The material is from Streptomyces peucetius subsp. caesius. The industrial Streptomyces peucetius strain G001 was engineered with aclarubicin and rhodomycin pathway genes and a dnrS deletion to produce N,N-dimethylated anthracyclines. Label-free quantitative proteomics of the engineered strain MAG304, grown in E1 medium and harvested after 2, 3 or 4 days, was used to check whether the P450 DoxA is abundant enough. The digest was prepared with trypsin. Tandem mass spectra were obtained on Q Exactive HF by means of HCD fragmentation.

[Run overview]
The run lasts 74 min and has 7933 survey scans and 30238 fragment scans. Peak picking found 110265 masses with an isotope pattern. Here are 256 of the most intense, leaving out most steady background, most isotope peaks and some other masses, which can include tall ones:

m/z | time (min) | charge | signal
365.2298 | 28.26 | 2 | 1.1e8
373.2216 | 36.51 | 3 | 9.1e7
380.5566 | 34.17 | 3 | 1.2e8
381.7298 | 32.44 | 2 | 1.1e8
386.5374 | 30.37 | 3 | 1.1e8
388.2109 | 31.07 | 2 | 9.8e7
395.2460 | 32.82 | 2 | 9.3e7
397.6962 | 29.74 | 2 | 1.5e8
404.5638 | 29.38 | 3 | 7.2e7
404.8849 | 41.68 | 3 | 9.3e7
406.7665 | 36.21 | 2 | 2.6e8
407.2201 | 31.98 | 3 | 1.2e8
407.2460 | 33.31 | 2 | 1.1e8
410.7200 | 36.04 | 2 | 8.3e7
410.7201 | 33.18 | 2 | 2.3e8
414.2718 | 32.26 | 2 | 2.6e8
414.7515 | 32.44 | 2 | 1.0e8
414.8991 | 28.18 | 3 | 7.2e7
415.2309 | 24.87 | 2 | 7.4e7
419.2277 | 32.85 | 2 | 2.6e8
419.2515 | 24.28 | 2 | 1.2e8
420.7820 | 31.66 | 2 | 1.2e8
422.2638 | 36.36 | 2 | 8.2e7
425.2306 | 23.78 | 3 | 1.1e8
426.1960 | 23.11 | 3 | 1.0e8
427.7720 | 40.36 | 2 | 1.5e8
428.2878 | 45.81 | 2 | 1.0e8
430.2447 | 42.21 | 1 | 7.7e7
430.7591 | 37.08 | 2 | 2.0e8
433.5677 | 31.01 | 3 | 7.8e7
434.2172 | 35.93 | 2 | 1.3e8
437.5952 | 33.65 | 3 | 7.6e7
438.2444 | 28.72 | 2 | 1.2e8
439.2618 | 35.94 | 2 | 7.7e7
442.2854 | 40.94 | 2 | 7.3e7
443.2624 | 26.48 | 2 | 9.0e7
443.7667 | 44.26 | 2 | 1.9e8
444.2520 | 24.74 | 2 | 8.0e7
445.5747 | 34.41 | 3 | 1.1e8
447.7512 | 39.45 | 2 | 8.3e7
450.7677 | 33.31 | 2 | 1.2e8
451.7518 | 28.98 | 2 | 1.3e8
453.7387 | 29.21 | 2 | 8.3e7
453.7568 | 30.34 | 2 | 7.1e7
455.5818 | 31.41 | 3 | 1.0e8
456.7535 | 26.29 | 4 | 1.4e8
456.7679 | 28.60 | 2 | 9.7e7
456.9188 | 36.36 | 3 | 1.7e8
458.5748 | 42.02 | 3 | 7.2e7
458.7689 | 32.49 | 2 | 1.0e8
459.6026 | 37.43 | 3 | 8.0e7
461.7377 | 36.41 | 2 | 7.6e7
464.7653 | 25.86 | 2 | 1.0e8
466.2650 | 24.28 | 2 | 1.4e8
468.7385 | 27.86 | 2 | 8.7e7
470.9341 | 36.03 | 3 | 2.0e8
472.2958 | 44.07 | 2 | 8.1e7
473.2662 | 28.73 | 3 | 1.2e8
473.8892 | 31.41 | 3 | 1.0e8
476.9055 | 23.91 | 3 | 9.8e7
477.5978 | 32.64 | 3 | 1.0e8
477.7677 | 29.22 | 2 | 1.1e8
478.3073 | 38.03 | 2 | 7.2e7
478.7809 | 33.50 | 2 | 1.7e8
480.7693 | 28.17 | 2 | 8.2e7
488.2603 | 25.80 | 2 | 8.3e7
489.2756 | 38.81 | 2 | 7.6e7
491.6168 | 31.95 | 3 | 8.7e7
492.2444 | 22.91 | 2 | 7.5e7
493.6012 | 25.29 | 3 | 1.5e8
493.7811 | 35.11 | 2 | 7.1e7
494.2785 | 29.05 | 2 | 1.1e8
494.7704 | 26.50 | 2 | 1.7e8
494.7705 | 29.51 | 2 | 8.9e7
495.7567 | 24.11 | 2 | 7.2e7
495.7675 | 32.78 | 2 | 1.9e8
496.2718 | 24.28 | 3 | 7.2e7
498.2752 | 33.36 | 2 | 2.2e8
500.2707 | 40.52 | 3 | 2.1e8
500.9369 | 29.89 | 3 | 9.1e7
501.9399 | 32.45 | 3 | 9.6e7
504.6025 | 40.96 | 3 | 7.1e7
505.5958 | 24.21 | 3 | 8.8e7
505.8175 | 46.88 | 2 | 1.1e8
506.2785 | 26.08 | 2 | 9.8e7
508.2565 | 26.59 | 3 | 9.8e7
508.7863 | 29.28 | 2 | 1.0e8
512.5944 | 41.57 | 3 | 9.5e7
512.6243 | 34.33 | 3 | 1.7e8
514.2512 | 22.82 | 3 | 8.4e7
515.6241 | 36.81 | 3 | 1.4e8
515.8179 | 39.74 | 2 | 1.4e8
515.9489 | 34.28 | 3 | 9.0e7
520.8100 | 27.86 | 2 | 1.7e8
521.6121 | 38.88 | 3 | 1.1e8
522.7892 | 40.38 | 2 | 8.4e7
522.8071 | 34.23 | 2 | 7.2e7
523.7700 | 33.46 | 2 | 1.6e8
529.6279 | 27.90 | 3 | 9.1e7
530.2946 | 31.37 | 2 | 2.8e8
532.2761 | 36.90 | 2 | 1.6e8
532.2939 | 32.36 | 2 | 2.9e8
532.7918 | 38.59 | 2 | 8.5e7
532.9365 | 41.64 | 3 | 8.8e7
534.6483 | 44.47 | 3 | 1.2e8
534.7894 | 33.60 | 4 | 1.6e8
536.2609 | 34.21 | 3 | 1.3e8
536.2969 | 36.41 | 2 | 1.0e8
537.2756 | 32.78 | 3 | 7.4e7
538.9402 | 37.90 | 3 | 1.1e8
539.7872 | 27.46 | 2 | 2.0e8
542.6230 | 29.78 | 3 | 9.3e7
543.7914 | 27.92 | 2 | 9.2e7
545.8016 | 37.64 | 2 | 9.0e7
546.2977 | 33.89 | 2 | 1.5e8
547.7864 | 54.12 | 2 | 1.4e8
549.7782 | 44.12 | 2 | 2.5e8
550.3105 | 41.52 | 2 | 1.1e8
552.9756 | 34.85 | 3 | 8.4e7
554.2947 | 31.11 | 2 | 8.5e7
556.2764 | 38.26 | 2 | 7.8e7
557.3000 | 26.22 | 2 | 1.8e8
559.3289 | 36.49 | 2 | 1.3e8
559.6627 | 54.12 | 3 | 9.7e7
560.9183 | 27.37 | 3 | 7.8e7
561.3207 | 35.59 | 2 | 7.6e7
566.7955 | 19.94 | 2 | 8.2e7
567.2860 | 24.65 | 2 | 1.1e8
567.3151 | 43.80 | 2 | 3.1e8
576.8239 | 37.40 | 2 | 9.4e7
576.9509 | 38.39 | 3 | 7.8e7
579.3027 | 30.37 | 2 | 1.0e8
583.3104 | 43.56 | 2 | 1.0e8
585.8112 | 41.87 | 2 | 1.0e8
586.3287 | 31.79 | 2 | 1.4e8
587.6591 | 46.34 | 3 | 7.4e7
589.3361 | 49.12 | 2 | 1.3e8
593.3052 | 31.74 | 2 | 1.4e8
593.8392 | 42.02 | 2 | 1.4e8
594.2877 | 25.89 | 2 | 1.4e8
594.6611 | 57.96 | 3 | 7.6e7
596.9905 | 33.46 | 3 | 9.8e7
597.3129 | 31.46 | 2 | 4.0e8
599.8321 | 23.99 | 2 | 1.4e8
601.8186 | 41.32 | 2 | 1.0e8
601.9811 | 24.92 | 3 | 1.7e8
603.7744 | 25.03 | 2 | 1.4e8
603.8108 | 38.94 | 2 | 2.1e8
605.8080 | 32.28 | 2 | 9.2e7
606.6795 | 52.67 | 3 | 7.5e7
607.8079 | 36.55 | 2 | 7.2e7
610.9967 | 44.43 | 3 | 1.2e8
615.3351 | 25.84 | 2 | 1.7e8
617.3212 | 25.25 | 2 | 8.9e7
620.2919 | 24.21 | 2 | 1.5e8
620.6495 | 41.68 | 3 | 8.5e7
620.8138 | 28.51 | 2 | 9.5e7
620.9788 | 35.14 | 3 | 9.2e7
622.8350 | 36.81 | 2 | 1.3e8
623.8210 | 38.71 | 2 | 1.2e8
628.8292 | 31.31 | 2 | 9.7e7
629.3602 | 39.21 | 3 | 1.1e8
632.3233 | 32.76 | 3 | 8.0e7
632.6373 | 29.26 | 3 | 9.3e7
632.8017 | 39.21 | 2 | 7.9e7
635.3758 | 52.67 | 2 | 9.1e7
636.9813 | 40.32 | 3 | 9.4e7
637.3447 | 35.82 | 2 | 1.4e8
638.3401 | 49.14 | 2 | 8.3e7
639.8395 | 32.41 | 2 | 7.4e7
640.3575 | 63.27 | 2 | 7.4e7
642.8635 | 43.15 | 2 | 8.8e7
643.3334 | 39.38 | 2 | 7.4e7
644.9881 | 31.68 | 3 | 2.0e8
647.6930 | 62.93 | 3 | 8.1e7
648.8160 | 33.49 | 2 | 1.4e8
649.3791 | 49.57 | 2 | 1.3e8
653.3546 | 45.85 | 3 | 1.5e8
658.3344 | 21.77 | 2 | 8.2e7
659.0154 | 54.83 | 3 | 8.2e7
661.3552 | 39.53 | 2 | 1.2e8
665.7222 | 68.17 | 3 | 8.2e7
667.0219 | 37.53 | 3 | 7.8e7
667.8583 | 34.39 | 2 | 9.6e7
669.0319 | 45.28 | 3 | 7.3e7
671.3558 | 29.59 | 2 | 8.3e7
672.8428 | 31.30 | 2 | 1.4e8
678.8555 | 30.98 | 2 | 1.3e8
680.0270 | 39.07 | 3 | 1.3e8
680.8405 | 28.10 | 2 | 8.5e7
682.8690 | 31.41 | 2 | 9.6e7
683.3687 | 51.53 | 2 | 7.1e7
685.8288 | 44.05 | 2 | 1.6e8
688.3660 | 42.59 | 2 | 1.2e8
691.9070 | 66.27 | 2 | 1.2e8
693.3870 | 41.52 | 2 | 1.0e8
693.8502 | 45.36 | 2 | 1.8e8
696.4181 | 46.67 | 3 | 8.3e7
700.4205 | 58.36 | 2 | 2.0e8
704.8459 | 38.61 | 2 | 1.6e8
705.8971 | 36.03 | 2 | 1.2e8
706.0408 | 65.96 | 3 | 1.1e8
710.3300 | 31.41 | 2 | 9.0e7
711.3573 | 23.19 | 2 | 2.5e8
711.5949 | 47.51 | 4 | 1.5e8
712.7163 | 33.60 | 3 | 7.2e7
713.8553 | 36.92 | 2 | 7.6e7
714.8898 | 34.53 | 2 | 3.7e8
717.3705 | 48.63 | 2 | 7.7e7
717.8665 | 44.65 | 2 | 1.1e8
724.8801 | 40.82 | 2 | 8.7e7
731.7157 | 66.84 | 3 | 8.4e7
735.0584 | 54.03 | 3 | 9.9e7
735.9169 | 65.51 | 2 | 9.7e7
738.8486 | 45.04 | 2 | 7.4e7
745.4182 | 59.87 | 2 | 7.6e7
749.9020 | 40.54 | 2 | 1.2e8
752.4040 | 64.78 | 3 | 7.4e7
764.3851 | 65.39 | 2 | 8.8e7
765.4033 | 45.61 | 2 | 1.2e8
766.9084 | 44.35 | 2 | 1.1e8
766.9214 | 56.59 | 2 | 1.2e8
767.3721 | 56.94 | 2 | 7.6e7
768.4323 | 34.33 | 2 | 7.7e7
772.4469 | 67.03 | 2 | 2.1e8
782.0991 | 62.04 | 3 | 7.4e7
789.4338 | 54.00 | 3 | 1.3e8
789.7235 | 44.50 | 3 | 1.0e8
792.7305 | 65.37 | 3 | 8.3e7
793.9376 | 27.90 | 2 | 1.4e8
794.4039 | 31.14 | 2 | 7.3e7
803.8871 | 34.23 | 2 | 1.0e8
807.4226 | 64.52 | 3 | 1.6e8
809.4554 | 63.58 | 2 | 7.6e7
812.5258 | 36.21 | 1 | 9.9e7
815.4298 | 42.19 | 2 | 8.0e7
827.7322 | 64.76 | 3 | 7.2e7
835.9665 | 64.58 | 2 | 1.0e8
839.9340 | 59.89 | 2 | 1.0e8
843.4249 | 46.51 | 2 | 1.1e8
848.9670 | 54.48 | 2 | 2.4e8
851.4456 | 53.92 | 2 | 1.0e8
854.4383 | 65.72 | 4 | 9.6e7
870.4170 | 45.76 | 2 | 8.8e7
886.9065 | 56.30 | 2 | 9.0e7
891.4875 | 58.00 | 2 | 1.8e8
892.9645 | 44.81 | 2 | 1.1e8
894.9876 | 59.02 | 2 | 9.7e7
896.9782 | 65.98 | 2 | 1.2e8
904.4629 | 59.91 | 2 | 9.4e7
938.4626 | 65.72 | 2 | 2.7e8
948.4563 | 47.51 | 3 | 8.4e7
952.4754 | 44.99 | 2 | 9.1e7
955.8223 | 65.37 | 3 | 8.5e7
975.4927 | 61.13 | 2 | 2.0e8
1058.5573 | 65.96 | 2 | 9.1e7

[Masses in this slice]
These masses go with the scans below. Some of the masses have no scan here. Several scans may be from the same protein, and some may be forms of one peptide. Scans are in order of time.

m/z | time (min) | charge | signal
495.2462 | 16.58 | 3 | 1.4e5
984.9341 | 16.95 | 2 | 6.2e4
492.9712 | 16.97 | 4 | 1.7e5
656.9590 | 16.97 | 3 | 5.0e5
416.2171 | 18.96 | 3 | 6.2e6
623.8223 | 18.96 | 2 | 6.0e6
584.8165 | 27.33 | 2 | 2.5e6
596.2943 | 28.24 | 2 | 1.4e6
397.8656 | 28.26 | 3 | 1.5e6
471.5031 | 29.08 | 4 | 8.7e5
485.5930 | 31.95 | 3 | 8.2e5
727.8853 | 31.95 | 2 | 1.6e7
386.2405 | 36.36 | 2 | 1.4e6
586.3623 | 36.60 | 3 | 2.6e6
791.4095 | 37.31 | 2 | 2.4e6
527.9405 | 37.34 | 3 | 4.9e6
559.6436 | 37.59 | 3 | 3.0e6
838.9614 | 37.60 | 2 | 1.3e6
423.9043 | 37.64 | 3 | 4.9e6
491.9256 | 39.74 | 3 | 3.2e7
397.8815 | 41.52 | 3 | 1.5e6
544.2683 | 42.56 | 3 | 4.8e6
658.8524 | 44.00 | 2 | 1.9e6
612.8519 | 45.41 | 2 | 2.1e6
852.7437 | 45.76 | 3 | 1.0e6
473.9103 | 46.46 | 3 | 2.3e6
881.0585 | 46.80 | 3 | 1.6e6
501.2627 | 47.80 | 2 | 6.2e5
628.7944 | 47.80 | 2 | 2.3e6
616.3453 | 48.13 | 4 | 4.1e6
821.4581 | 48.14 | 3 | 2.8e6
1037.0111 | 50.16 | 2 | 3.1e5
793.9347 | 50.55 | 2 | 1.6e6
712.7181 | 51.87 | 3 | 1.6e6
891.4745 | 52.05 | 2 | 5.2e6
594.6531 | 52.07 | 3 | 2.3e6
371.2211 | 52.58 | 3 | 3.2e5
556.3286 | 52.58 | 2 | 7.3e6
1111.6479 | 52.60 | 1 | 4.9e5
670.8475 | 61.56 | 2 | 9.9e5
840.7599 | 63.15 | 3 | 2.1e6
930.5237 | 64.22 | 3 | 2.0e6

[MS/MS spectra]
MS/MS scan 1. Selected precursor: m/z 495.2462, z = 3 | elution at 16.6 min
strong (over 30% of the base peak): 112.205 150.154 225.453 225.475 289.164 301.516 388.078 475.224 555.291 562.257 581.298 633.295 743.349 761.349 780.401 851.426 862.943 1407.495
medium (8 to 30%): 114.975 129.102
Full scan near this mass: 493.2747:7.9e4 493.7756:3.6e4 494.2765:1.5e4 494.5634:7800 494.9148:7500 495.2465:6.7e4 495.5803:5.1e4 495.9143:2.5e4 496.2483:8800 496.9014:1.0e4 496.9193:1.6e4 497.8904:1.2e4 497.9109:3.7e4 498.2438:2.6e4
Peptide candidates:
* ATRPEPAGAASGE(+57.02)GR (confidence 35%)
Labelled peaks: y4 at 475.224 | y5 at 562.257 | y6 at 633.295 | y8 at 761.349 | b5 at 555.291 | b8 at 780.401 | b9 at 851.426 | y8-H2O at 743.349

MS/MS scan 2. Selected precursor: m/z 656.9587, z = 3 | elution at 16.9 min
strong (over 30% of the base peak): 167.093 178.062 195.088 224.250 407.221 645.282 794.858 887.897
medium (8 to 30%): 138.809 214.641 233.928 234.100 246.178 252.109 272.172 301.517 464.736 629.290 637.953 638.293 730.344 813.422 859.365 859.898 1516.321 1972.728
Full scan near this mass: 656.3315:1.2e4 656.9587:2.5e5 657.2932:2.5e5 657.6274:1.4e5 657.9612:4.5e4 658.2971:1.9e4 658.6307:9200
Peptide candidates:
* GHGEETTAEEDGAQERPR (confidence 99%)
Labelled peaks: y2 at 272.172 | y3^2 at 214.641 | y7 at 813.422 | y7^2 at 407.221 | y8^2 at 464.736 | y11^2 at 629.290 | y13^2 at 730.344 | y14^2 at 794.858 | y16^2 at 887.897 | y17^3 at 637.953 | b2 at 195.088 | b3 at 252.109 | b3-H2O at 234.100 | a2 at 167.093 | y17^3 isotope at 638.293

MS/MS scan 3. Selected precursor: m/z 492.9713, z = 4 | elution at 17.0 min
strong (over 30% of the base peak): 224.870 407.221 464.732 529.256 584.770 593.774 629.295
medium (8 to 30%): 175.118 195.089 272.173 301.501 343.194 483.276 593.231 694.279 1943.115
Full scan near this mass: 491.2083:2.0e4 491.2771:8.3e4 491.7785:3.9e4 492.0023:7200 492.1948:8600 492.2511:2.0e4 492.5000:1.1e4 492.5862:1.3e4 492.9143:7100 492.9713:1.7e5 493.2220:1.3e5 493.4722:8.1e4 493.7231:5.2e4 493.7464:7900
Same neutral mass as scan 2, in a different charge state and at about the same time. Recurring here: that scan's b2, y2, y7^2, y8^2 and y11^2.
Peptide candidates:
* GHGEETTAEEDGAQERPR (confidence 99%)
Labelled peaks: y1 at 175.118 | y2 at 272.173 | y5^2 at 343.194 | y7^2 at 407.221 | y8^2 at 464.732 | y9^2 at 529.256 | y10^2 at 593.774 | y11^2 at 629.295 | b2 at 195.089 | y10-H2O^2 at 584.770 | b6-H2O at 593.231 | b7-H2O at 694.279

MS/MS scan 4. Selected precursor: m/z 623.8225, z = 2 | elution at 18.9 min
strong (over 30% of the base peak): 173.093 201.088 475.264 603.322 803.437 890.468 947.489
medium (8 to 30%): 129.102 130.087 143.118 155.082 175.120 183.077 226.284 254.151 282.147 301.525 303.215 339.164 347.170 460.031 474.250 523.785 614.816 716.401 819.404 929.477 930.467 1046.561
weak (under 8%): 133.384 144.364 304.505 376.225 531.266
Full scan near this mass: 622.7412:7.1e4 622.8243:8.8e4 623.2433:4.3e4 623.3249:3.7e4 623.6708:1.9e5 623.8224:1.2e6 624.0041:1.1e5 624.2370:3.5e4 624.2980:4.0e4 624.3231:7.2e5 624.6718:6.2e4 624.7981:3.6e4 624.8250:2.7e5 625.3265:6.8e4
Peptide candidates:
* EAVGSSLQGDRK (confidence 99%)
Labelled peaks: y2 at 303.215 | y4 at 475.264 | y5 at 603.322 | y6 at 716.401 | y7 at 803.437 | y8 at 890.468 | y9 at 947.489 | y9^2 at 474.250 | y10 at 1046.561 | y10^2 at 523.785 | b2 at 201.088 | y1-H2O at 129.102 | y1-NH3 at 130.087 | y9-H2O at 929.477 | y9-NH3 at 930.467 | b2-H2O at 183.077 | b3-H2O at 282.147 | b4-H2O at 339.164 | a2 at 173.093 | prec-H2O^2 at 614.816

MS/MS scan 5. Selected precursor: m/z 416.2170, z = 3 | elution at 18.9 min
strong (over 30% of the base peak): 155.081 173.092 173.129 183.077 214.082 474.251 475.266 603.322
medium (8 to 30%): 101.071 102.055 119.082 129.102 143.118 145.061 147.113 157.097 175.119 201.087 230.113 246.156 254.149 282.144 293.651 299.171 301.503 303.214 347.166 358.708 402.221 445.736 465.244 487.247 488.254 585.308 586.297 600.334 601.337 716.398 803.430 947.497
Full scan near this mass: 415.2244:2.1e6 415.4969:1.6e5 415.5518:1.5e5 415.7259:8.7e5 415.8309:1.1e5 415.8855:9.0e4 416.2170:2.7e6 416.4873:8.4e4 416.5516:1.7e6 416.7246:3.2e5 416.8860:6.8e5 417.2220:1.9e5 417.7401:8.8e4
Same neutral mass as scan 4, at another charge and at about the same time. Recurring here: scan 4's b2, y2, y4, y5, y6, y7, y9 and y9^2.
Peptide candidates:
* EAVGSSLQGDRK (confidence 99%)
Labelled peaks: y1 at 147.113 | y2 at 303.214 | y4 at 475.266 | y5 at 603.322 | y6 at 716.398 | y6^2 at 358.708 | y7 at 803.430 | y7^2 at 402.221 | y8^2 at 445.736 | y9 at 947.497 | y9^2 at 474.251 | b2 at 201.087 | y1-H2O at 129.102 | y5-H2O at 585.308 | y5-NH3 at 586.297 | y5-NH3^2 at 293.651 | y9-H2O^2 at 465.244 | b2-H2O at 183.077 | b3-H2O at 282.144 | a1 at 102.055 | a2 at 173.092 | int. GS at 145.061 | int. VG at 157.097 | int. LQG at 299.171 | imm. Q at 101.071

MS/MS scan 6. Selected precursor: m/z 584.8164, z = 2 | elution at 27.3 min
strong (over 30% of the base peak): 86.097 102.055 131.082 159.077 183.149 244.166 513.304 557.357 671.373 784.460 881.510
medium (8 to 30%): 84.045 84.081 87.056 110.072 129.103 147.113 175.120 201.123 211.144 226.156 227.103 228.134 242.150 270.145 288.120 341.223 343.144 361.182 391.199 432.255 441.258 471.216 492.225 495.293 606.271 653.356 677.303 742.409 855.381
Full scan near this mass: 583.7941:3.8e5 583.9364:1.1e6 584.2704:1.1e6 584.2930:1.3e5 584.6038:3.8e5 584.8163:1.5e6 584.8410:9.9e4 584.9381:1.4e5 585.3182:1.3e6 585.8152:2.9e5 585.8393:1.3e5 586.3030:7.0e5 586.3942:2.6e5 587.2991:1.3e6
Peptide candidates:
* SAEPISAPATPK (confidence 99%)
Labelled peaks: y1 at 147.113 | y2 at 244.166 | y5 at 513.304 | y7 at 671.373 | y8 at 784.460 | y9 at 881.510 | y9^2 at 441.258 | b2 at 159.077 | b3 at 288.120 | y1-H2O at 129.103 | y2-H2O at 226.156 | y5-H2O at 495.293 | y9-H2O^2 at 432.255 | a2 at 131.082 | int. PI-CO at 183.149 | int. IS at 201.123 | int. PI at 211.144 | int. EP at 227.103 | int. PAT at 270.145 | imm. E-H2O at 84.045 | imm. K-NH3 at 84.081 | imm. L/I at 86.097 | imm. E at 102.055

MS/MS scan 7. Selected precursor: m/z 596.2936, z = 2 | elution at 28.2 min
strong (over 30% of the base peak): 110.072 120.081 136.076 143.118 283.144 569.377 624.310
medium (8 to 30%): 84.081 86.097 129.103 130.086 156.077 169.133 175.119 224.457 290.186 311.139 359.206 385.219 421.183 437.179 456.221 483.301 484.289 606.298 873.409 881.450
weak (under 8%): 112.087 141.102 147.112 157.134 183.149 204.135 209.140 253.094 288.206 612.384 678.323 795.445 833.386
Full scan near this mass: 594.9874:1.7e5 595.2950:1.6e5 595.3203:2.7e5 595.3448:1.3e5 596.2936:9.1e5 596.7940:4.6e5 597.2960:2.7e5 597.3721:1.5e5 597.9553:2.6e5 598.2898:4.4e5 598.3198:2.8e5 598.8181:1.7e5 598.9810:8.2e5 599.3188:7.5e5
Peptide candidates:
* YFGSIPAHDGK (confidence 99%)
Labelled peaks: y1 at 147.112 | y2 at 204.135 | y4 at 456.221 | y6 at 624.310 | y9 at 881.450 | b2 at 311.139 | y1-H2O at 129.103 | y1-NH3 at 130.086 | y6-H2O at 606.298 | b4-H2O at 437.179 | a2 at 283.144 | int. HD at 253.094 | int. PAHD at 421.183 | imm. K-NH3 at 84.081 | imm. L/I at 86.097 | imm. H at 110.072 | imm. F at 120.081 | imm. Y at 136.076

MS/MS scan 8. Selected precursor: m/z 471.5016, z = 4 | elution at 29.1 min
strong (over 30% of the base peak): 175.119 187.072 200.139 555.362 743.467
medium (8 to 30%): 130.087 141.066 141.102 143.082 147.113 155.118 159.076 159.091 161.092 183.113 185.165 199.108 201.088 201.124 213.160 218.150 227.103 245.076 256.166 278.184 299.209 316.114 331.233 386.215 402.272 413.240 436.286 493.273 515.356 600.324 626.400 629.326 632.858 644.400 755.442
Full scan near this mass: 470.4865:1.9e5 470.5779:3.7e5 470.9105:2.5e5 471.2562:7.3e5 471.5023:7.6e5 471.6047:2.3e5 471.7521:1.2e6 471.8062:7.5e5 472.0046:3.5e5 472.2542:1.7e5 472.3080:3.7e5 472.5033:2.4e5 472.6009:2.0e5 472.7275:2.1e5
Peptide candidates: not identified

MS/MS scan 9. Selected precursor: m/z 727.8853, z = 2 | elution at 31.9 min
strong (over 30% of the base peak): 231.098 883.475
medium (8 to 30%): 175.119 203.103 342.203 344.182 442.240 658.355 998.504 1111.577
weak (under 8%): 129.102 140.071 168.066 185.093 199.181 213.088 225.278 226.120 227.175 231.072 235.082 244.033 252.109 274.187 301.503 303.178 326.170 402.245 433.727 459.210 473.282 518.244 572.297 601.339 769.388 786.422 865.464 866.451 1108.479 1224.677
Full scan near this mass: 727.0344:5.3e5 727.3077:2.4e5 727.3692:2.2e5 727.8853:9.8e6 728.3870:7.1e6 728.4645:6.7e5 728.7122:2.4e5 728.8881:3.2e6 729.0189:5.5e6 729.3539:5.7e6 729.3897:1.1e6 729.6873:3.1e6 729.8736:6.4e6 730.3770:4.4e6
Peptide candidates:
* TEILDPQGQAVQR (confidence 99%)
Labelled peaks: y1 at 175.119 | y2 at 303.178 | y3 at 402.245 | y4 at 473.282 | y5 at 601.339 | y6 at 658.355 | y7 at 786.422 | y8 at 883.475 | y8^2 at 442.240 | y9 at 998.504 | y10 at 1111.577 | y11 at 1224.677 | b2 at 231.098 | b3 at 344.182 | b5 at 572.297 | y7-NH3 at 769.388 | y8-NH3 at 866.451 | y8-NH3^2 at 433.727 | b2-H2O at 213.088 | b3-H2O at 326.170 | a2 at 203.103 | int. IL-CO at 199.181 | int. PQ at 226.120 | int. IL at 227.175 | int. ILD at 342.203

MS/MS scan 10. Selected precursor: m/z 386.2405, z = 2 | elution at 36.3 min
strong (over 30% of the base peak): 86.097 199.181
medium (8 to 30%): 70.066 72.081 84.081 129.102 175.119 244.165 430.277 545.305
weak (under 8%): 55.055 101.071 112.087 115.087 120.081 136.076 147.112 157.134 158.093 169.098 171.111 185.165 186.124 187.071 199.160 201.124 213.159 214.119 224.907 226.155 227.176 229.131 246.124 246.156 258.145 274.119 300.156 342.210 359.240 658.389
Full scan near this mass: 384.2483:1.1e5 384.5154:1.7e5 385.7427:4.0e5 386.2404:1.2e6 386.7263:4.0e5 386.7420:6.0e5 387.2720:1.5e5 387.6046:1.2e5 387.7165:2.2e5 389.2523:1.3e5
Peptide candidates:
* LLDALAR (confidence 99%)
Protein: SEC-C domain-containing protein (OGH68_18215, A0ABY6I8B1)
Labelled peaks: y1 at 175.119 | y2 at 246.156 | y3 at 359.240 | y4 at 430.277 | y5 at 545.305 | y6 at 658.389 | b2 at 227.176 | y1-NH3 at 158.093 | y2-NH3 at 229.131 | y3-NH3 at 342.210 | a2 at 199.181 | int. DA at 187.071 | int. LDA at 300.156 | imm. L/I at 86.097 | imm. R-NH3 at 112.087

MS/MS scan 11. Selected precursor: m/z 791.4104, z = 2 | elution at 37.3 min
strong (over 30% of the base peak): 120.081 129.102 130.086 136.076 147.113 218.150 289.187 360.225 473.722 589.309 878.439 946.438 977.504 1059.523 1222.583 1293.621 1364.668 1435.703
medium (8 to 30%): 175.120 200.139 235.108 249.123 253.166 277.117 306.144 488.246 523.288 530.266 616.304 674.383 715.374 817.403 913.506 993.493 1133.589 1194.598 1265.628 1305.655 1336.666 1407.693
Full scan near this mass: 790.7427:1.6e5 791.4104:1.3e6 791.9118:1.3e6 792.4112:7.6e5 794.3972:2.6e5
Peptide candidates:
* LRGFDNNELYAAAK (confidence 99%)
Labelled peaks: y1 at 147.113 | y2 at 218.150 | y3 at 289.187 | y4 at 360.225 | y5 at 523.288 | y9 at 993.493 | b5 at 589.309 | b7 at 817.403 | b8 at 946.438 | b8^2 at 473.722 | b9 at 1059.523 | b9^2 at 530.266 | b10 at 1222.583 | b11 at 1293.621 | b12 at 1364.668 | b13 at 1435.703 | y1-H2O at 129.102 | y1-NH3 at 130.086 | y2-H2O at 200.139 | y9-H2O^2 at 488.246 | b2-NH3 at 253.166 | a10 at 1194.598 | a11 at 1265.628 | a12 at 1336.666 | int. YA at 235.108 | int. YAA at 306.144 | imm. F at 120.081 | imm. Y at 136.076
Further peaks fit a co-eluting peptide: FEGDGVVYVQPSER (2+, m/z 791.38): y1 at 175.120 | b2 at 277.117 | y5 at 616.304 | y6 at 715.374 | y7 at 878.439 | y8 at 977.504 | y10 at 1133.589

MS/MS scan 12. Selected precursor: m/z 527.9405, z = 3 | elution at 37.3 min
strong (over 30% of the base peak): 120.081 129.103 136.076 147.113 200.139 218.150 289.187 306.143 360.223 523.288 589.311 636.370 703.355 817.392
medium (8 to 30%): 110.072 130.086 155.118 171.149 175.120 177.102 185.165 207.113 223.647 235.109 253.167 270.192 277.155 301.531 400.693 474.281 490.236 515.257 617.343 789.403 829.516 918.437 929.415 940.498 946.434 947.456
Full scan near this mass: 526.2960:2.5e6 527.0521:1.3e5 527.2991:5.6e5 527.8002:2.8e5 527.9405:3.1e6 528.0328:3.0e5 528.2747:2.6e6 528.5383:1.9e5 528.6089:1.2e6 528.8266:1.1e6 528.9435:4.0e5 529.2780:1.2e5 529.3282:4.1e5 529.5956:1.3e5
Same neutral mass as scan 11, at another charge and at about the same time. Recurring here: that scan's b5, b7, b8, y1, y2, y3, y4 and y5.
Peptide candidates:
* LRGFDNNELYAAAK (confidence 99%)
Labelled peaks: y1 at 147.113 | y2 at 218.150 | y3 at 289.187 | y4 at 360.223 | y5 at 523.288 | y6 at 636.370 | b2 at 270.192 | b4 at 474.281 | b5 at 589.311 | b6 at 703.355 | b7 at 817.392 | b8 at 946.434 | y1-H2O at 129.103 | y1-NH3 at 130.086 | y2-H2O at 200.139 | b2-NH3 at 253.167 | b8-NH3 at 929.415 | a7 at 789.403 | a8 at 918.437 | int. YA-CO at 207.113 | int. YA at 235.109 | int. LY at 277.155 | int. YAA at 306.143 | imm. F at 120.081 | imm. Y at 136.076

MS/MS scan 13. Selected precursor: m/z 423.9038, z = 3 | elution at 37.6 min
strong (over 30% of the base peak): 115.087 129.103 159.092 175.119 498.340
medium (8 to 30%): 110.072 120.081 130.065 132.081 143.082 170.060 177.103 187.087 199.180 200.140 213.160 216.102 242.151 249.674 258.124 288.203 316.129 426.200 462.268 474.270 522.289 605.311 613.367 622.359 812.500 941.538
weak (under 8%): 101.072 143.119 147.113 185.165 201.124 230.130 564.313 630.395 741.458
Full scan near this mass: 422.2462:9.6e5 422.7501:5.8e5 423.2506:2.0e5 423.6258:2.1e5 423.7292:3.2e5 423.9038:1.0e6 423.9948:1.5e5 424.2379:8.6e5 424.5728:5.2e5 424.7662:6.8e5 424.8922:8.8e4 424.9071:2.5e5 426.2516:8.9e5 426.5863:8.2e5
Peptide candidates:
* AAWEAKDPILR (confidence 99%)
Protein: Pyruvate dehydrogenase (Acetyl-transferring) E1 component subunit alpha (pdhA, A0ABY6IC87)
Labelled peaks: y1 at 175.119 | y2 at 288.203 | y4 at 498.340 | y4^2 at 249.674 | y5 at 613.367 | y6 at 741.458 | y7 at 812.500 | y8 at 941.538 | y9^2 at 564.313 | b2 at 143.082 | y8-H2O^2 at 462.268 | a2 at 115.087 | int. AK at 200.140 | int. AW-CO at 230.130 | int. AW at 258.124 | int. WE at 316.129 | imm. W at 159.092

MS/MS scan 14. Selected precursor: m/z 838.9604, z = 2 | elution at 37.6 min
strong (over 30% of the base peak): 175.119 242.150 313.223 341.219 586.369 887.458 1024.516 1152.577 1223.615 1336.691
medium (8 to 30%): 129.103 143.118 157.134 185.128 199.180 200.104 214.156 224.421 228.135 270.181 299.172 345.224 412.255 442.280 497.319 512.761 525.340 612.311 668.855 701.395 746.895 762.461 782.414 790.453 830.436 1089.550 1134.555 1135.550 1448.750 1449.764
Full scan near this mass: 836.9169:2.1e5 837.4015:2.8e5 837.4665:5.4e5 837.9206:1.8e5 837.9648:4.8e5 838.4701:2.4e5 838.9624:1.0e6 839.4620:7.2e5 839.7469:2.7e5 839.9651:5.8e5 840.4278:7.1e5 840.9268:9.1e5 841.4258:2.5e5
Peptide candidates:
* LAGVLAQHGEDQLAVR (confidence 99%)
Labelled peaks: y1 at 175.119 | y3 at 345.224 | y5 at 586.369 | y6 at 701.395 | y7 at 830.436 | y8 at 887.458 | y9 at 1024.516 | y9^2 at 512.761 | y10 at 1152.577 | y11 at 1223.615 | y11^2 at 612.311 | y12 at 1336.691 | y12^2 at 668.855 | y14^2 at 746.895 | y15^2 at 782.414 | b2 at 185.128 | b3 at 242.150 | b4 at 341.219 | b6 at 525.340 | b8 at 790.453 | y10-H2O at 1134.555 | y10-NH3 at 1135.550 | a2 at 157.134 | a3 at 214.156 | a4 at 313.223 | a8 at 762.461 | int. AQ at 200.104 | int. AGV at 228.135 | int. GVL at 270.181 | int. VLAQ at 412.255

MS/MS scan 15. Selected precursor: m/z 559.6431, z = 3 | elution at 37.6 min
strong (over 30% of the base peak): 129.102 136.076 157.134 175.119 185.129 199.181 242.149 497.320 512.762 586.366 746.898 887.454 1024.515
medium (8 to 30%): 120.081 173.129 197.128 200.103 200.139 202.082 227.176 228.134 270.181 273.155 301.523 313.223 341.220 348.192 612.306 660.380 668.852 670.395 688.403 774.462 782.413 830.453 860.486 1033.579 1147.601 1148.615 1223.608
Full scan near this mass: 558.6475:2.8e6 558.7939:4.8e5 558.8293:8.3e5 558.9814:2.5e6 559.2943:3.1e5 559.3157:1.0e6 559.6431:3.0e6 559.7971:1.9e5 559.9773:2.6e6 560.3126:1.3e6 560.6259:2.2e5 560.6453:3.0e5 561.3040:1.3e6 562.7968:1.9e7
Same neutral mass as scan 14, in a different charge state and at about the same time. The peaks in common include that scan's y8, y9, y9^2, y11, y11^2, y12^2, y14^2 and y15^2.
Peptide candidates:
* LAGVLAQHGEDQLAVR (confidence 99%)
Labelled peaks: y1 at 175.119 | y5 at 586.366 | y8 at 887.454 | y9 at 1024.515 | y9^2 at 512.762 | y11 at 1223.608 | y11^2 at 612.306 | y12^2 at 668.852 | y14^2 at 746.898 | y15^2 at 782.413 | b2 at 185.129 | b3 at 242.149 | b4 at 341.220 | a2 at 157.134 | a4 at 313.223 | int. AQ at 200.103 | int. AGV at 228.134 | int. GVL at 270.181

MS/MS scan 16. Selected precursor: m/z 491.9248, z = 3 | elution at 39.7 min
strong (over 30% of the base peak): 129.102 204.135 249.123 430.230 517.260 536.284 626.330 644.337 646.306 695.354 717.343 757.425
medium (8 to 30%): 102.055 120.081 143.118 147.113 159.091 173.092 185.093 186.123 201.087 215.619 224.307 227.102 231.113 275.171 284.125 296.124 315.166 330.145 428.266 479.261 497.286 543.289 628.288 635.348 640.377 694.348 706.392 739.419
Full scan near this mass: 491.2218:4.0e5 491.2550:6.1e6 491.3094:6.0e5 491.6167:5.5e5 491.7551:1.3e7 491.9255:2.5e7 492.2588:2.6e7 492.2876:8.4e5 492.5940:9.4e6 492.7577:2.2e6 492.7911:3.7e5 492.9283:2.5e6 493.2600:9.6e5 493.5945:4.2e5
Peptide candidates:
* KLWDTLAESPEGK (confidence 99%)
Labelled peaks: y1 at 147.113 | y2 at 204.135 | y4 at 430.230 | y4^2 at 215.619 | y5 at 517.260 | y6 at 646.306 | y7 at 717.343 | b3 at 428.266 | b4 at 543.289 | b5 at 644.337 | b6 at 757.425 | b8^2 at 479.261 | y1-H2O at 129.102 | y2-H2O at 186.123 | y3-H2O at 315.166 | y6-H2O at 628.288 | b5-H2O at 626.330 | b6-H2O at 739.419 | int. AE-CO at 173.092 | int. SP at 185.093 | int. AE at 201.087 | int. PE at 227.102 | int. PEG at 284.125 | imm. E at 102.055 | imm. W at 159.091

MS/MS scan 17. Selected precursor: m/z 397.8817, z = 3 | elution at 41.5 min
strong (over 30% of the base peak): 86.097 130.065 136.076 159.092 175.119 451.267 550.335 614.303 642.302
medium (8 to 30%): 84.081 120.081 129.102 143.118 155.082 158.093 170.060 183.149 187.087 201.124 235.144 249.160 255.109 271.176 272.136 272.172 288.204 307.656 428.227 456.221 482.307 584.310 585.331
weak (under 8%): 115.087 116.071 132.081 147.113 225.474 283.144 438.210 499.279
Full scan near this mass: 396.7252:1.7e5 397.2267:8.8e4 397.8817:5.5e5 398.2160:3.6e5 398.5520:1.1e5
Peptide candidates:
* DRPSWVYLR (confidence 99%)
Labelled peaks: y1 at 175.119 | y2 at 288.204 | y3 at 451.267 | y4 at 550.335 | b2 at 272.136 | b4 at 456.221 | b5 at 642.302 | y1-NH3 at 158.093 | y2-NH3 at 271.176 | b2-NH3 at 255.109 | b4-H2O at 438.210 | a4 at 428.227 | a5 at 614.303 | imm. L/I at 86.097 | imm. Y at 136.076 | imm. W at 159.092

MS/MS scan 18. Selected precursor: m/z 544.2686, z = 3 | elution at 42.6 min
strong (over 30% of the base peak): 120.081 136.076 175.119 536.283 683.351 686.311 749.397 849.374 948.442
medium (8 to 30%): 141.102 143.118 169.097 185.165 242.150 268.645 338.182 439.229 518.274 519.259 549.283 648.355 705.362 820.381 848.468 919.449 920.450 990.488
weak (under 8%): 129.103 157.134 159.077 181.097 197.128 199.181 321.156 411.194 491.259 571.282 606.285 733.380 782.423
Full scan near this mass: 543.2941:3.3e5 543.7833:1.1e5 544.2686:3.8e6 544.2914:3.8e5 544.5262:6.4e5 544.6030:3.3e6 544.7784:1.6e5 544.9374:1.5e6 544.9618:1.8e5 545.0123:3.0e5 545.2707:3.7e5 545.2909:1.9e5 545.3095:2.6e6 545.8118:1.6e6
Peptide candidates:
* ALRDDDYVFPTYR (confidence 99%)
Protein: Pyruvate dehydrogenase (Acetyl-transferring) E1 component subunit alpha (pdhA, A0ABY6IC87)
Labelled peaks: y1 at 175.119 | y2 at 338.182 | y3 at 439.229 | y4 at 536.283 | y4^2 at 268.645 | y5 at 683.351 | y6 at 782.423 | b5 at 571.282 | b6 at 686.311 | b7 at 849.374 | b8 at 948.442 | y2-NH3 at 321.156 | y4-H2O at 518.274 | y4-NH3 at 519.259 | a2 at 157.134 | a8 at 920.450 | imm. F at 120.081 | imm. Y at 136.076

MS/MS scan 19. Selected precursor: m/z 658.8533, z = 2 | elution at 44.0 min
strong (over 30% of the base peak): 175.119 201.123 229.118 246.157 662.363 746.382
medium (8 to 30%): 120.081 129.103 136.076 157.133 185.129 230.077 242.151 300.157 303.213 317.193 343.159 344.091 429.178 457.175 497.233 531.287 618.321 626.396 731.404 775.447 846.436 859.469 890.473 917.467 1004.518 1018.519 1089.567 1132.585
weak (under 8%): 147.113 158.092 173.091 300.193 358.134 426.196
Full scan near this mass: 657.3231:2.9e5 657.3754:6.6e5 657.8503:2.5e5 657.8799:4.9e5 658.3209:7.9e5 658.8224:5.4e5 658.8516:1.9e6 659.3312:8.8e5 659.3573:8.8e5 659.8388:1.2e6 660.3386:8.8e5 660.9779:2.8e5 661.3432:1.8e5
Peptide candidates:
* IAGANDLPFTAAR (confidence 99%)
Protein: inositol-phosphate phosphatase (OGH68_30990, A0ABY6IFF4)
Labelled peaks: y1 at 175.119 | y2 at 246.157 | y3 at 317.193 | y6 at 662.363 | y7 at 775.447 | y8 at 890.473 | y9 at 1004.518 | y11 at 1132.585 | b2 at 185.129 | b3 at 242.151 | y1-NH3 at 158.092 | a2 at 157.133 | int. TA at 173.091 | int. DL-CO at 201.123 | int. DL at 229.118 | int. ND at 230.077 | int. NDL at 343.159 | int. GAND at 358.134 | imm. F at 120.081

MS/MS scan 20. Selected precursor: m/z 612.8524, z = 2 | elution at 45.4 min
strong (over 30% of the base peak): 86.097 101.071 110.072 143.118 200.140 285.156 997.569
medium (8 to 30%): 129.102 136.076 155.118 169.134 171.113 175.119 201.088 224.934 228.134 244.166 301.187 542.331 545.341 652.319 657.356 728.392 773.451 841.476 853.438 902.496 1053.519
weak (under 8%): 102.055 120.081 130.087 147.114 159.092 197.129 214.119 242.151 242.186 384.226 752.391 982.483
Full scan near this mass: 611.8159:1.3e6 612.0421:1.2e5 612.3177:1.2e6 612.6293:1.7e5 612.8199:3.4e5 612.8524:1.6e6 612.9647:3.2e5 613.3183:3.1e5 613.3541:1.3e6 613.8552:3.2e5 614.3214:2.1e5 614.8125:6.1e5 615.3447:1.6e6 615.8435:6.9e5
Peptide candidates:
* (+43.01)-AIGVLADLQGPK (confidence 80%)
Labelled peaks: y1 at 147.114 | y2 at 244.166 | y3 at 301.187 | y5 at 542.331 | y6 at 657.356 | y7 at 728.392 | y8 at 841.476 | y10 at 997.569 | b2 at 228.134 | b3 at 285.156 | b4 at 384.226 | y1-H2O at 129.102 | y1-NH3 at 130.087 | a2 at 200.140 | int. IG-CO at 143.118 | int. IG at 171.113 | int. LQ at 242.151 | imm. L/I at 86.097 | imm. Q at 101.071

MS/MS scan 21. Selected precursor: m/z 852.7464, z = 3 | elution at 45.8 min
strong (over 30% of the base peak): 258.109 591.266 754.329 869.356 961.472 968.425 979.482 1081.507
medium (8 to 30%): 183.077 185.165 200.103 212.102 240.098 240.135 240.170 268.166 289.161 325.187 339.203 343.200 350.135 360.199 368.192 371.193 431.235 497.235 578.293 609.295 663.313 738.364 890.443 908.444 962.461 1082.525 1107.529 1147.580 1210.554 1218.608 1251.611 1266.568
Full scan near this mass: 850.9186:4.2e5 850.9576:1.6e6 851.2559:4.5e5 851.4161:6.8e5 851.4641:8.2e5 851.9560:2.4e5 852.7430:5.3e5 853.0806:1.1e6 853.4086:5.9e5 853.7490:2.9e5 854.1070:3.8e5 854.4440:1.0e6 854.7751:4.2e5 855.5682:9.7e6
Peptide candidates:
* EAGITVEHAAPAAQELVDYC(+57.02)AAGGR (confidence 99%)
Protein: Nucleoside triphosphate pyrophosphohydrolase (OGH68_14275, A0ABY6I6B1)
Labelled peaks: y3 at 289.161 | y4 at 360.199 | y5 at 431.235 | y6 at 591.266 | y7 at 754.329 | y8 at 869.356 | y9 at 968.425 | y10 at 1081.507 | y11 at 1210.554 | b3 at 258.109 | b4 at 371.193 | b9 at 908.444 | b10 at 979.482 | b12 at 1147.580 | b13 at 1218.608 | b15^2 at 738.364 | b2-H2O at 183.077 | b3-H2O at 240.098 | b9-H2O at 890.443 | b10-H2O at 961.472 | a4 at 343.200 | int. AQ at 200.103 | int. AAP at 240.135 | int. PAAQ at 368.192 | int. PAAQE at 497.235

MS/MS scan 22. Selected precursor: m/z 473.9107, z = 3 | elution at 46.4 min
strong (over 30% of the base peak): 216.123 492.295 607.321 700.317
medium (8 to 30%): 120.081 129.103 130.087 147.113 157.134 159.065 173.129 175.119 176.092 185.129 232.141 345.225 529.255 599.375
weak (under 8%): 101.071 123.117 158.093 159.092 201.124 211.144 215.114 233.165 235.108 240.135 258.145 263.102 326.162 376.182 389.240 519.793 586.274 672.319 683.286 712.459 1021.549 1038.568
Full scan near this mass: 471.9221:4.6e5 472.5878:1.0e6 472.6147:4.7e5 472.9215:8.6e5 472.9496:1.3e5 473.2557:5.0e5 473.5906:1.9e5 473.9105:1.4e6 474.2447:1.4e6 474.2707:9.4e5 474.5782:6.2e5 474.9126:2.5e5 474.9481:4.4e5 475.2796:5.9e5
Peptide candidates:
* WRADGNIDFLGR (confidence 99%)
Labelled peaks: y1 at 175.119 | y2 at 232.141 | y3 at 345.225 | y4 at 492.295 | y5 at 607.321 | b4 at 529.255 | b5 at 586.274 | b6 at 700.317 | y1-NH3 at 158.093 | y2-NH3 at 215.114 | b2-NH3 at 326.162 | b6-NH3 at 683.286 | a6 at 672.319 | int. DF-CO at 235.108 | int. DF at 263.102 | imm. F at 120.081 | imm. W at 159.092

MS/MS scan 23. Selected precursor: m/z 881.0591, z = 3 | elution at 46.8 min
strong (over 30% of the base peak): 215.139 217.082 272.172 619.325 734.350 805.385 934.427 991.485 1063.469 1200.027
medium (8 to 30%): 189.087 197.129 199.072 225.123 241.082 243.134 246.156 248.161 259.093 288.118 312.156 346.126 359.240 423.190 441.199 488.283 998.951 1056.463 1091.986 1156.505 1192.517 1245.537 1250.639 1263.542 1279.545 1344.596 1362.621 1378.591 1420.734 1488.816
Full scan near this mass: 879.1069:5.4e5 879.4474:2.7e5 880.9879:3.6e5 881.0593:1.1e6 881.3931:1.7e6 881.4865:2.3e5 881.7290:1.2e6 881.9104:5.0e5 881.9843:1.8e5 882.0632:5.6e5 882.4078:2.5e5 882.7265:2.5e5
Peptide candidates:
* ELSEADGERFEVSEEEADMELAR (confidence 99%)
Labelled peaks: y2 at 246.156 | y3 at 359.240 | y4 at 488.283 | y5 at 619.325 | y6 at 734.350 | y7 at 805.385 | y8 at 934.427 | y9 at 1063.469 | y10 at 1192.517 | y11 at 1279.545 | y17^2 at 998.951 | y18^2 at 1056.463 | y19^2 at 1091.986 | y20^2 at 1156.505 | y21^2 at 1200.027 | b2 at 243.134 | b11 at 1263.542 | b12 at 1362.621 | b2-H2O at 225.123 | b3-H2O at 312.156 | b4-H2O at 441.199 | b11-H2O at 1245.537 | b12-H2O at 1344.596 | a2 at 215.139 | int. SE-CO at 189.087 | int. SE-H2O at 199.072 | int. SE at 217.082 | int. EE-H2O at 241.082 | int. EE at 259.093 | int. SEA at 288.118 | int. SEE at 346.126

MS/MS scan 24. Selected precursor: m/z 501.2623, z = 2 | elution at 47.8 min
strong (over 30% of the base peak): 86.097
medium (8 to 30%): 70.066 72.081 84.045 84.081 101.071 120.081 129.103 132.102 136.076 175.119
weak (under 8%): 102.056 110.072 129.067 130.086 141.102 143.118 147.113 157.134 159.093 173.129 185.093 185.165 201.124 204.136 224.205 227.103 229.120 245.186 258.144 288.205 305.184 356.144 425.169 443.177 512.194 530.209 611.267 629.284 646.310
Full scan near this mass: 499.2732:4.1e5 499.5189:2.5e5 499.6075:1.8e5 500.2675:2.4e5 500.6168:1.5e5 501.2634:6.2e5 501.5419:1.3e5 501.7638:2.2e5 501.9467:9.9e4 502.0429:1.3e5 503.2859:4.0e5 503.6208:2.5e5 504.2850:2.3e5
Peptide candidates: no reliable match

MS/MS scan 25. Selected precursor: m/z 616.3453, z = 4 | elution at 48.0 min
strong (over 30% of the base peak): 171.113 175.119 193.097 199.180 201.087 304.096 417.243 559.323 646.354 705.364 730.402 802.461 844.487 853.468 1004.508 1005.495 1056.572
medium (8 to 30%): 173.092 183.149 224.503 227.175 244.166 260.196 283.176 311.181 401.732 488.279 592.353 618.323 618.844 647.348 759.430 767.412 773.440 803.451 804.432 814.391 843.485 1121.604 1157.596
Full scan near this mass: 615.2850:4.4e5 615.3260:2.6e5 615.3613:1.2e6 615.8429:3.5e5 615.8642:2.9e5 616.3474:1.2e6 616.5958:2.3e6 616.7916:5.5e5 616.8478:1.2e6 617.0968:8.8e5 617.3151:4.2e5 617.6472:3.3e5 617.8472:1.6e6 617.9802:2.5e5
Peptide candidates:
* AVPGRPLAFGGPGKTPAEISAALER (confidence 90%)
Labelled peaks: y1 at 175.119 | y3 at 417.243 | y4 at 488.279 | y5 at 559.323 | y6 at 646.354 | y7 at 759.430 | y10 at 1056.572 | y11 at 1157.596 | b2 at 171.113 | int. PGK at 283.176 | int. PGR at 311.181 | int. PGRPLA at 592.353

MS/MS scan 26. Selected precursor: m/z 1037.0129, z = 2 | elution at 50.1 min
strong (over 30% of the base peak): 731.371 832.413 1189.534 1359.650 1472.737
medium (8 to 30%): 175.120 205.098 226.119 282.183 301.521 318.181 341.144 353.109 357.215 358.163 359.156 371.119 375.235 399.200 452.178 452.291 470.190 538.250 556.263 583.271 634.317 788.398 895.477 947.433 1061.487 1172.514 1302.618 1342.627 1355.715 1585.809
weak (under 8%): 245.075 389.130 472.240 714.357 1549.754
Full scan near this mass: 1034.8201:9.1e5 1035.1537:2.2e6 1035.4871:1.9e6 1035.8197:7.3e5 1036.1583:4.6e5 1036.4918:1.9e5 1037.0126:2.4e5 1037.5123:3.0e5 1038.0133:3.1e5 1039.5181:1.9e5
Peptide candidates:
* EDGSVLLGLQNDTPSGDLSR (confidence 99%)
Protein: SEC-C domain-containing protein (OGH68_18215, A0ABY6I8B1)
Labelled peaks: y1 at 175.120 | y3 at 375.235 | y6 at 634.317 | y7 at 731.371 | y8 at 832.413 | y9 at 947.433 | y10 at 1061.487 | y11 at 1189.534 | y12 at 1302.618 | y13 at 1359.650 | y14 at 1472.737 | y15 at 1585.809 | b2 at 245.075 | b4 at 389.130 | b7 at 714.357 | b13 at 1342.627 | y11-NH3 at 1172.514 | b4-H2O at 371.119 | b5-H2O at 470.190 | b6-H2O at 583.271 | int. GSVL at 357.215 | int. DGSV at 359.156

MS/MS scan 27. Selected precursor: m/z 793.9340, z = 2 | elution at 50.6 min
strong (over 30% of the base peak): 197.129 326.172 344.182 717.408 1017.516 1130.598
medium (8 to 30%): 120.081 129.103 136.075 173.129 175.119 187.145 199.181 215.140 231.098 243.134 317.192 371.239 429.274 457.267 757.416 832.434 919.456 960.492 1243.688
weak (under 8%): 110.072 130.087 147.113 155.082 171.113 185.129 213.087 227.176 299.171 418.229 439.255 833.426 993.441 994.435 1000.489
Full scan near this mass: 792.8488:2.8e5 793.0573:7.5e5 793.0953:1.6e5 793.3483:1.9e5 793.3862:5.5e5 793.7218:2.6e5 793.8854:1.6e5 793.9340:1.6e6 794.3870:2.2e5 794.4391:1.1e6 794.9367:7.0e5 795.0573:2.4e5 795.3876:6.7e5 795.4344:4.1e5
Peptide candidates:
* LTEIIGQDGMVLAAR (confidence 99%)
Labelled peaks: y1 at 175.119 | y3 at 317.192 | y7 at 717.408 | y8 at 832.434 | y9 at 960.492 | y10 at 1017.516 | y11 at 1130.598 | y12 at 1243.688 | b2 at 215.140 | b3 at 344.182 | b4 at 457.267 | y10-NH3 at 1000.489 | b2-H2O at 197.129 | b3-H2O at 326.172 | b4-H2O at 439.255 | a2 at 187.145 | a4 at 429.274 | int. IG at 171.113 | int. LA at 185.129 | int. II-CO at 199.181 | int. TE-H2O at 213.087 | int. II at 227.176 | int. TE at 231.098 | int. EI at 243.134 | int. IGQ at 299.171

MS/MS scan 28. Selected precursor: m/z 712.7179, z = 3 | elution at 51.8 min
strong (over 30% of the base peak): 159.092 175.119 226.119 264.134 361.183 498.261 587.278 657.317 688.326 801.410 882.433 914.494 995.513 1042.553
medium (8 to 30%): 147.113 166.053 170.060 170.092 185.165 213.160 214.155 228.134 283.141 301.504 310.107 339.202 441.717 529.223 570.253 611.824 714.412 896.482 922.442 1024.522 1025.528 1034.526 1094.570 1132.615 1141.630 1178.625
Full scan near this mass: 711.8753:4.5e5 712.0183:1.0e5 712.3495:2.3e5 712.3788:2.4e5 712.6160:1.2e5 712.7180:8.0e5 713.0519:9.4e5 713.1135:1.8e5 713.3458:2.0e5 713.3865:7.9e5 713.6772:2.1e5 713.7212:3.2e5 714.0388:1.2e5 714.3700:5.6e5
Peptide candidates:
* KPQSSEPQLVQLLTPEGER (confidence 99%)
Protein: Pyruvate dehydrogenase (Acetyl-transferring) E1 component subunit alpha (pdhA, A0ABY6IC87)
Labelled peaks: y1 at 175.119 | y3 at 361.183 | y5 at 587.278 | y6 at 688.326 | y7 at 801.410 | y8 at 914.494 | y9 at 1042.553 | y10 at 1141.630 | b6 at 657.317 | b8 at 882.433 | b8^2 at 441.717 | b9 at 995.513 | b9^2 at 498.261 | b11^2 at 611.824 | y5-NH3 at 570.253 | y8-H2O at 896.482 | y9-NH3 at 1025.528 | int. LV-CO at 185.165 | int. LV at 213.160 | int. PQ at 226.119 | int. VQ at 228.134 | int. PQL at 339.202 | int. PQSSE at 529.223

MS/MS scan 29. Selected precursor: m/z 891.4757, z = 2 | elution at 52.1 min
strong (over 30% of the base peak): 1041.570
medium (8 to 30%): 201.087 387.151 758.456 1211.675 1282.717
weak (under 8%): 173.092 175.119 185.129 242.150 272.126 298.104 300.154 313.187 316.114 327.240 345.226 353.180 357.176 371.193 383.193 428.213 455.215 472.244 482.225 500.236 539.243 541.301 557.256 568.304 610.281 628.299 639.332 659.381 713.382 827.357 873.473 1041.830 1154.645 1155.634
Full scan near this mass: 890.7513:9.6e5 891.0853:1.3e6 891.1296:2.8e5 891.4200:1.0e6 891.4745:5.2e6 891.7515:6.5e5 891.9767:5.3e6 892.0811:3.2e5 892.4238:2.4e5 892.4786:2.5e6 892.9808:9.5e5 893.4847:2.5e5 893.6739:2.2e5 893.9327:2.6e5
Peptide candidates:
* AEADLAGLPADVSQVAVR (confidence 99%)
Labelled peaks: y1 at 175.119 | y3 at 345.226 | y6 at 659.381 | y7 at 758.456 | y8 at 873.473 | y10 at 1041.570 | y11 at 1154.645 | y12 at 1211.675 | y13 at 1282.717 | b2 at 201.087 | b3 at 272.126 | b4 at 387.151 | b5 at 500.236 | b7 at 628.299 | b5-H2O at 482.225 | b7-H2O at 610.281 | a2 at 173.092 | a5 at 472.244 | int. LA at 185.129 | int. LAG at 242.150 | int. EAD-H2O at 298.104 | int. ADL at 300.154 | int. EAD at 316.114 | int. DLAG at 357.176 | int. ADLA at 371.193 | int. PADV at 383.193

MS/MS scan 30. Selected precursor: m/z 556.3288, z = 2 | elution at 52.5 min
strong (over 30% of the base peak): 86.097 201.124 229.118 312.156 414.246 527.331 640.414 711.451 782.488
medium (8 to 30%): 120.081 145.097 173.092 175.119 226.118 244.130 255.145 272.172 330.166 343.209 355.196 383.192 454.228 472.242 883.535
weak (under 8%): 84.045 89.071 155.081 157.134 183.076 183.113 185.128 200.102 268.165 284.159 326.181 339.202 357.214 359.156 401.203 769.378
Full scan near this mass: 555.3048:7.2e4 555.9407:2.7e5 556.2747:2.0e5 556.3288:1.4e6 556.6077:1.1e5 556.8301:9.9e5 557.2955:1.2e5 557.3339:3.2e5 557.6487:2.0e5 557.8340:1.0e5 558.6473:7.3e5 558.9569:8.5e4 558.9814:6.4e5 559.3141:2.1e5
Peptide candidates:
* DLTAALLAAPR (confidence 99%)
Labelled peaks: y1 at 175.119 | y2 at 272.172 | y3 at 343.209 | y4 at 414.246 | y5 at 527.331 | y6 at 640.414 | y7 at 711.451 | y8 at 782.488 | y9 at 883.535 | b2 at 229.118 | b3 at 330.166 | b4 at 401.203 | b5 at 472.242 | y2-NH3 at 255.145 | y3-NH3 at 326.181 | b3-H2O at 312.156 | b4-H2O at 383.192 | b5-H2O at 454.228 | a2 at 201.124 | int. TA-CO at 145.097 | int. TA-H2O at 155.081 | int. AL-CO at 157.134 | int. TA at 173.092 | int. AL at 185.128 | int. TAA-H2O at 226.118 | int. TAA at 244.130 | int. LTAA at 357.214 | imm. L/I at 86.097

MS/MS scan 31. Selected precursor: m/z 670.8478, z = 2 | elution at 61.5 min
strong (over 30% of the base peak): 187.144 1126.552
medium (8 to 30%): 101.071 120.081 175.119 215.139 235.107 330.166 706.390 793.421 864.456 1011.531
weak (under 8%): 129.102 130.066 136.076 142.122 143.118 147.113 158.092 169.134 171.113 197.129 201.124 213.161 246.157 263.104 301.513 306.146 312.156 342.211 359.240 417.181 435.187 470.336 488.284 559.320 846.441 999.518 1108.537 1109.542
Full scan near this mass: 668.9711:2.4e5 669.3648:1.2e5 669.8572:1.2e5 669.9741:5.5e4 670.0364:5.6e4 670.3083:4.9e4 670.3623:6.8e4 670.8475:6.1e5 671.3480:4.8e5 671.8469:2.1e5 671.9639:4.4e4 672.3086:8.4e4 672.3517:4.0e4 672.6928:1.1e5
Peptide candidates:
* TIDFASFAEIAR (confidence 99%)
Labelled peaks: y1 at 175.119 | y2 at 246.157 | y3 at 359.240 | y4 at 488.284 | y5 at 559.320 | y6 at 706.390 | y7 at 793.421 | y8 at 864.456 | y9 at 1011.531 | y10 at 1126.552 | b2 at 215.139 | b3 at 330.166 | y1-NH3 at 158.092 | y3-NH3 at 342.211 | y8-H2O at 846.441 | y10-H2O at 1108.537 | b2-H2O at 197.129 | b3-H2O at 312.156 | a2 at 187.144 | int. SF at 235.107 | int. DF at 263.104 | int. FAS at 306.146 | int. SFAE at 435.187 | imm. F at 120.081

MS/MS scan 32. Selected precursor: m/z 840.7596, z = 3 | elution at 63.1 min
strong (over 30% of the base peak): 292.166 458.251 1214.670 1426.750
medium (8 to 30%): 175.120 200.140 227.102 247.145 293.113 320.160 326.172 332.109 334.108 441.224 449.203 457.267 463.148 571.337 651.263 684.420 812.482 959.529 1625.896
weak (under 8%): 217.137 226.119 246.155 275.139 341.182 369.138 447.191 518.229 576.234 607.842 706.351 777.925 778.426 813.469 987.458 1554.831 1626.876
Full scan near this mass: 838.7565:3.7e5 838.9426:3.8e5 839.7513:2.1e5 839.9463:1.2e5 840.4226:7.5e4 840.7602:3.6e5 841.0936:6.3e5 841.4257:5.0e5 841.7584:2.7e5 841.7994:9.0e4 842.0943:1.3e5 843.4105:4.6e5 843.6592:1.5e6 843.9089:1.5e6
Peptide candidates:
* (+57.02)-VYESDMIAKPDPGTFQILPWR (confidence 70%)
Labelled peaks: y1 at 175.120 | y3 at 458.251 | y4 at 571.337 | y5 at 684.420 | y6 at 812.482 | y10 at 1214.670 | y10^2 at 607.842 | y12 at 1426.750 | y13 at 1554.831 | y13^2 at 777.925 | y14 at 1625.896 | b2 at 320.160 | b3 at 449.203 | b5 at 651.263 | y3-NH3 at 441.224 | b4-H2O at 518.229 | a2 at 292.166 | int. AK at 200.140 | int. YE at 293.113 | int. ESD at 332.109 | int. SDM at 334.108 | int. KPD at 341.182 | int. SDMI at 447.191 | int. ESDM at 463.148 | y13^2 isotope at 778.426

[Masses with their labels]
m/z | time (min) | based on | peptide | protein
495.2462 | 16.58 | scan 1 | ATRPEPAGAASGE(+57.02)GR (only a guess) | -
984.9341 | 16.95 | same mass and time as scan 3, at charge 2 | GHGEETTAEEDGAQERPR | -
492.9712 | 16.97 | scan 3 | GHGEETTAEEDGAQERPR | -
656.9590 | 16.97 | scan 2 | GHGEETTAEEDGAQERPR | -
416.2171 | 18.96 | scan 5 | EAVGSSLQGDRK | -
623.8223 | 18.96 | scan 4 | EAVGSSLQGDRK | -
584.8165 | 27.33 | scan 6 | SAEPISAPATPK | -
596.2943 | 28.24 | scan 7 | YFGSIPAHDGK | -
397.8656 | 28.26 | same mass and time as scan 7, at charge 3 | YFGSIPAHDGK | -
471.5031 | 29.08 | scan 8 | not assigned | -
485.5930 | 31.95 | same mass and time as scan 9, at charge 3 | TEILDPQGQAVQR | -
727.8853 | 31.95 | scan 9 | TEILDPQGQAVQR | -
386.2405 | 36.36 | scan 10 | LLDALAR | SEC-C domain-containing protein (A0ABY6I8B1)
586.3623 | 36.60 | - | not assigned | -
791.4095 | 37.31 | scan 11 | LRGFDNNELYAAAK | -
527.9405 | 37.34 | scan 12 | LRGFDNNELYAAAK | -
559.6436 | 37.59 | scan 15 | LAGVLAQHGEDQLAVR | -
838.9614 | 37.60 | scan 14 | LAGVLAQHGEDQLAVR | -
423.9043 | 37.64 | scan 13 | AAWEAKDPILR | pdhA
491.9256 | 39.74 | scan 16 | KLWDTLAESPEGK | -
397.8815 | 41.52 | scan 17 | DRPSWVYLR | -
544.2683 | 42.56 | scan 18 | ALRDDDYVFPTYR | pdhA
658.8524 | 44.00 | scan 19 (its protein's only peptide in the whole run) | IAGANDLPFTAAR | inositol-phosphate phosphatase (A0ABY6IFF4) (rests on one peptide)
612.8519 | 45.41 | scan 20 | (+43.01)-AIGVLADLQGPK (uncertain) | -
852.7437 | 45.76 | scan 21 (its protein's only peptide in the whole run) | EAGITVEHAAPAAQELVDYC(+57.02)AAGGR | Nucleoside triphosphate pyrophosphohydrolase (A0ABY6I6B1) (rests on one peptide)
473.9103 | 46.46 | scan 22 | WRADGNIDFLGR | -
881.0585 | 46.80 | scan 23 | ELSEADGERFEVSEEEADMELAR | -
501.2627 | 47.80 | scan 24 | not assigned | -
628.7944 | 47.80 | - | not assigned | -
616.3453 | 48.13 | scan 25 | AVPGRPLAFGGPGKTPAEISAALER | -
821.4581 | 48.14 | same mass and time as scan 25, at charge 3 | AVPGRPLAFGGPGKTPAEISAALER | -
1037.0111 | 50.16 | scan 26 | EDGSVLLGLQNDTPSGDLSR | SEC-C domain-containing protein (A0ABY6I8B1)
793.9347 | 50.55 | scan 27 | LTEIIGQDGMVLAAR | -
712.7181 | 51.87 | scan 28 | KPQSSEPQLVQLLTPEGER | pdhA
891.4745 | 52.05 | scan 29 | AEADLAGLPADVSQVAVR | -
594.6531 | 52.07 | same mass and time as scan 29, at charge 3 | AEADLAGLPADVSQVAVR | -
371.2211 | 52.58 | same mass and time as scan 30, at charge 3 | DLTAALLAAPR | -
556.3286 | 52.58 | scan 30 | DLTAALLAAPR | -
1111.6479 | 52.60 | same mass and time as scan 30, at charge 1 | DLTAALLAAPR | -
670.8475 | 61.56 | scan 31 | TIDFASFAEIAR | -
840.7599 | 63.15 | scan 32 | (+57.02)-VYESDMIAKPDPGTFQILPWR (uncertain) | -
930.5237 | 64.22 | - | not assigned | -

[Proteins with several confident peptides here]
- Scans 10 and 26: 2 peptides of SEC-C domain-containing protein (OGH68_18215, A0ABY6I8B1). These scans cover residues 117-136 and 244-250 of its 330 residues.
- Scans 13, 18 and 28: 3 peptides of Pyruvate dehydrogenase (Acetyl-transferring) E1 component subunit alpha (pdhA, A0ABY6IC87). These scans cover residues 24-42, 102-114 and 297-307 of its 383 residues.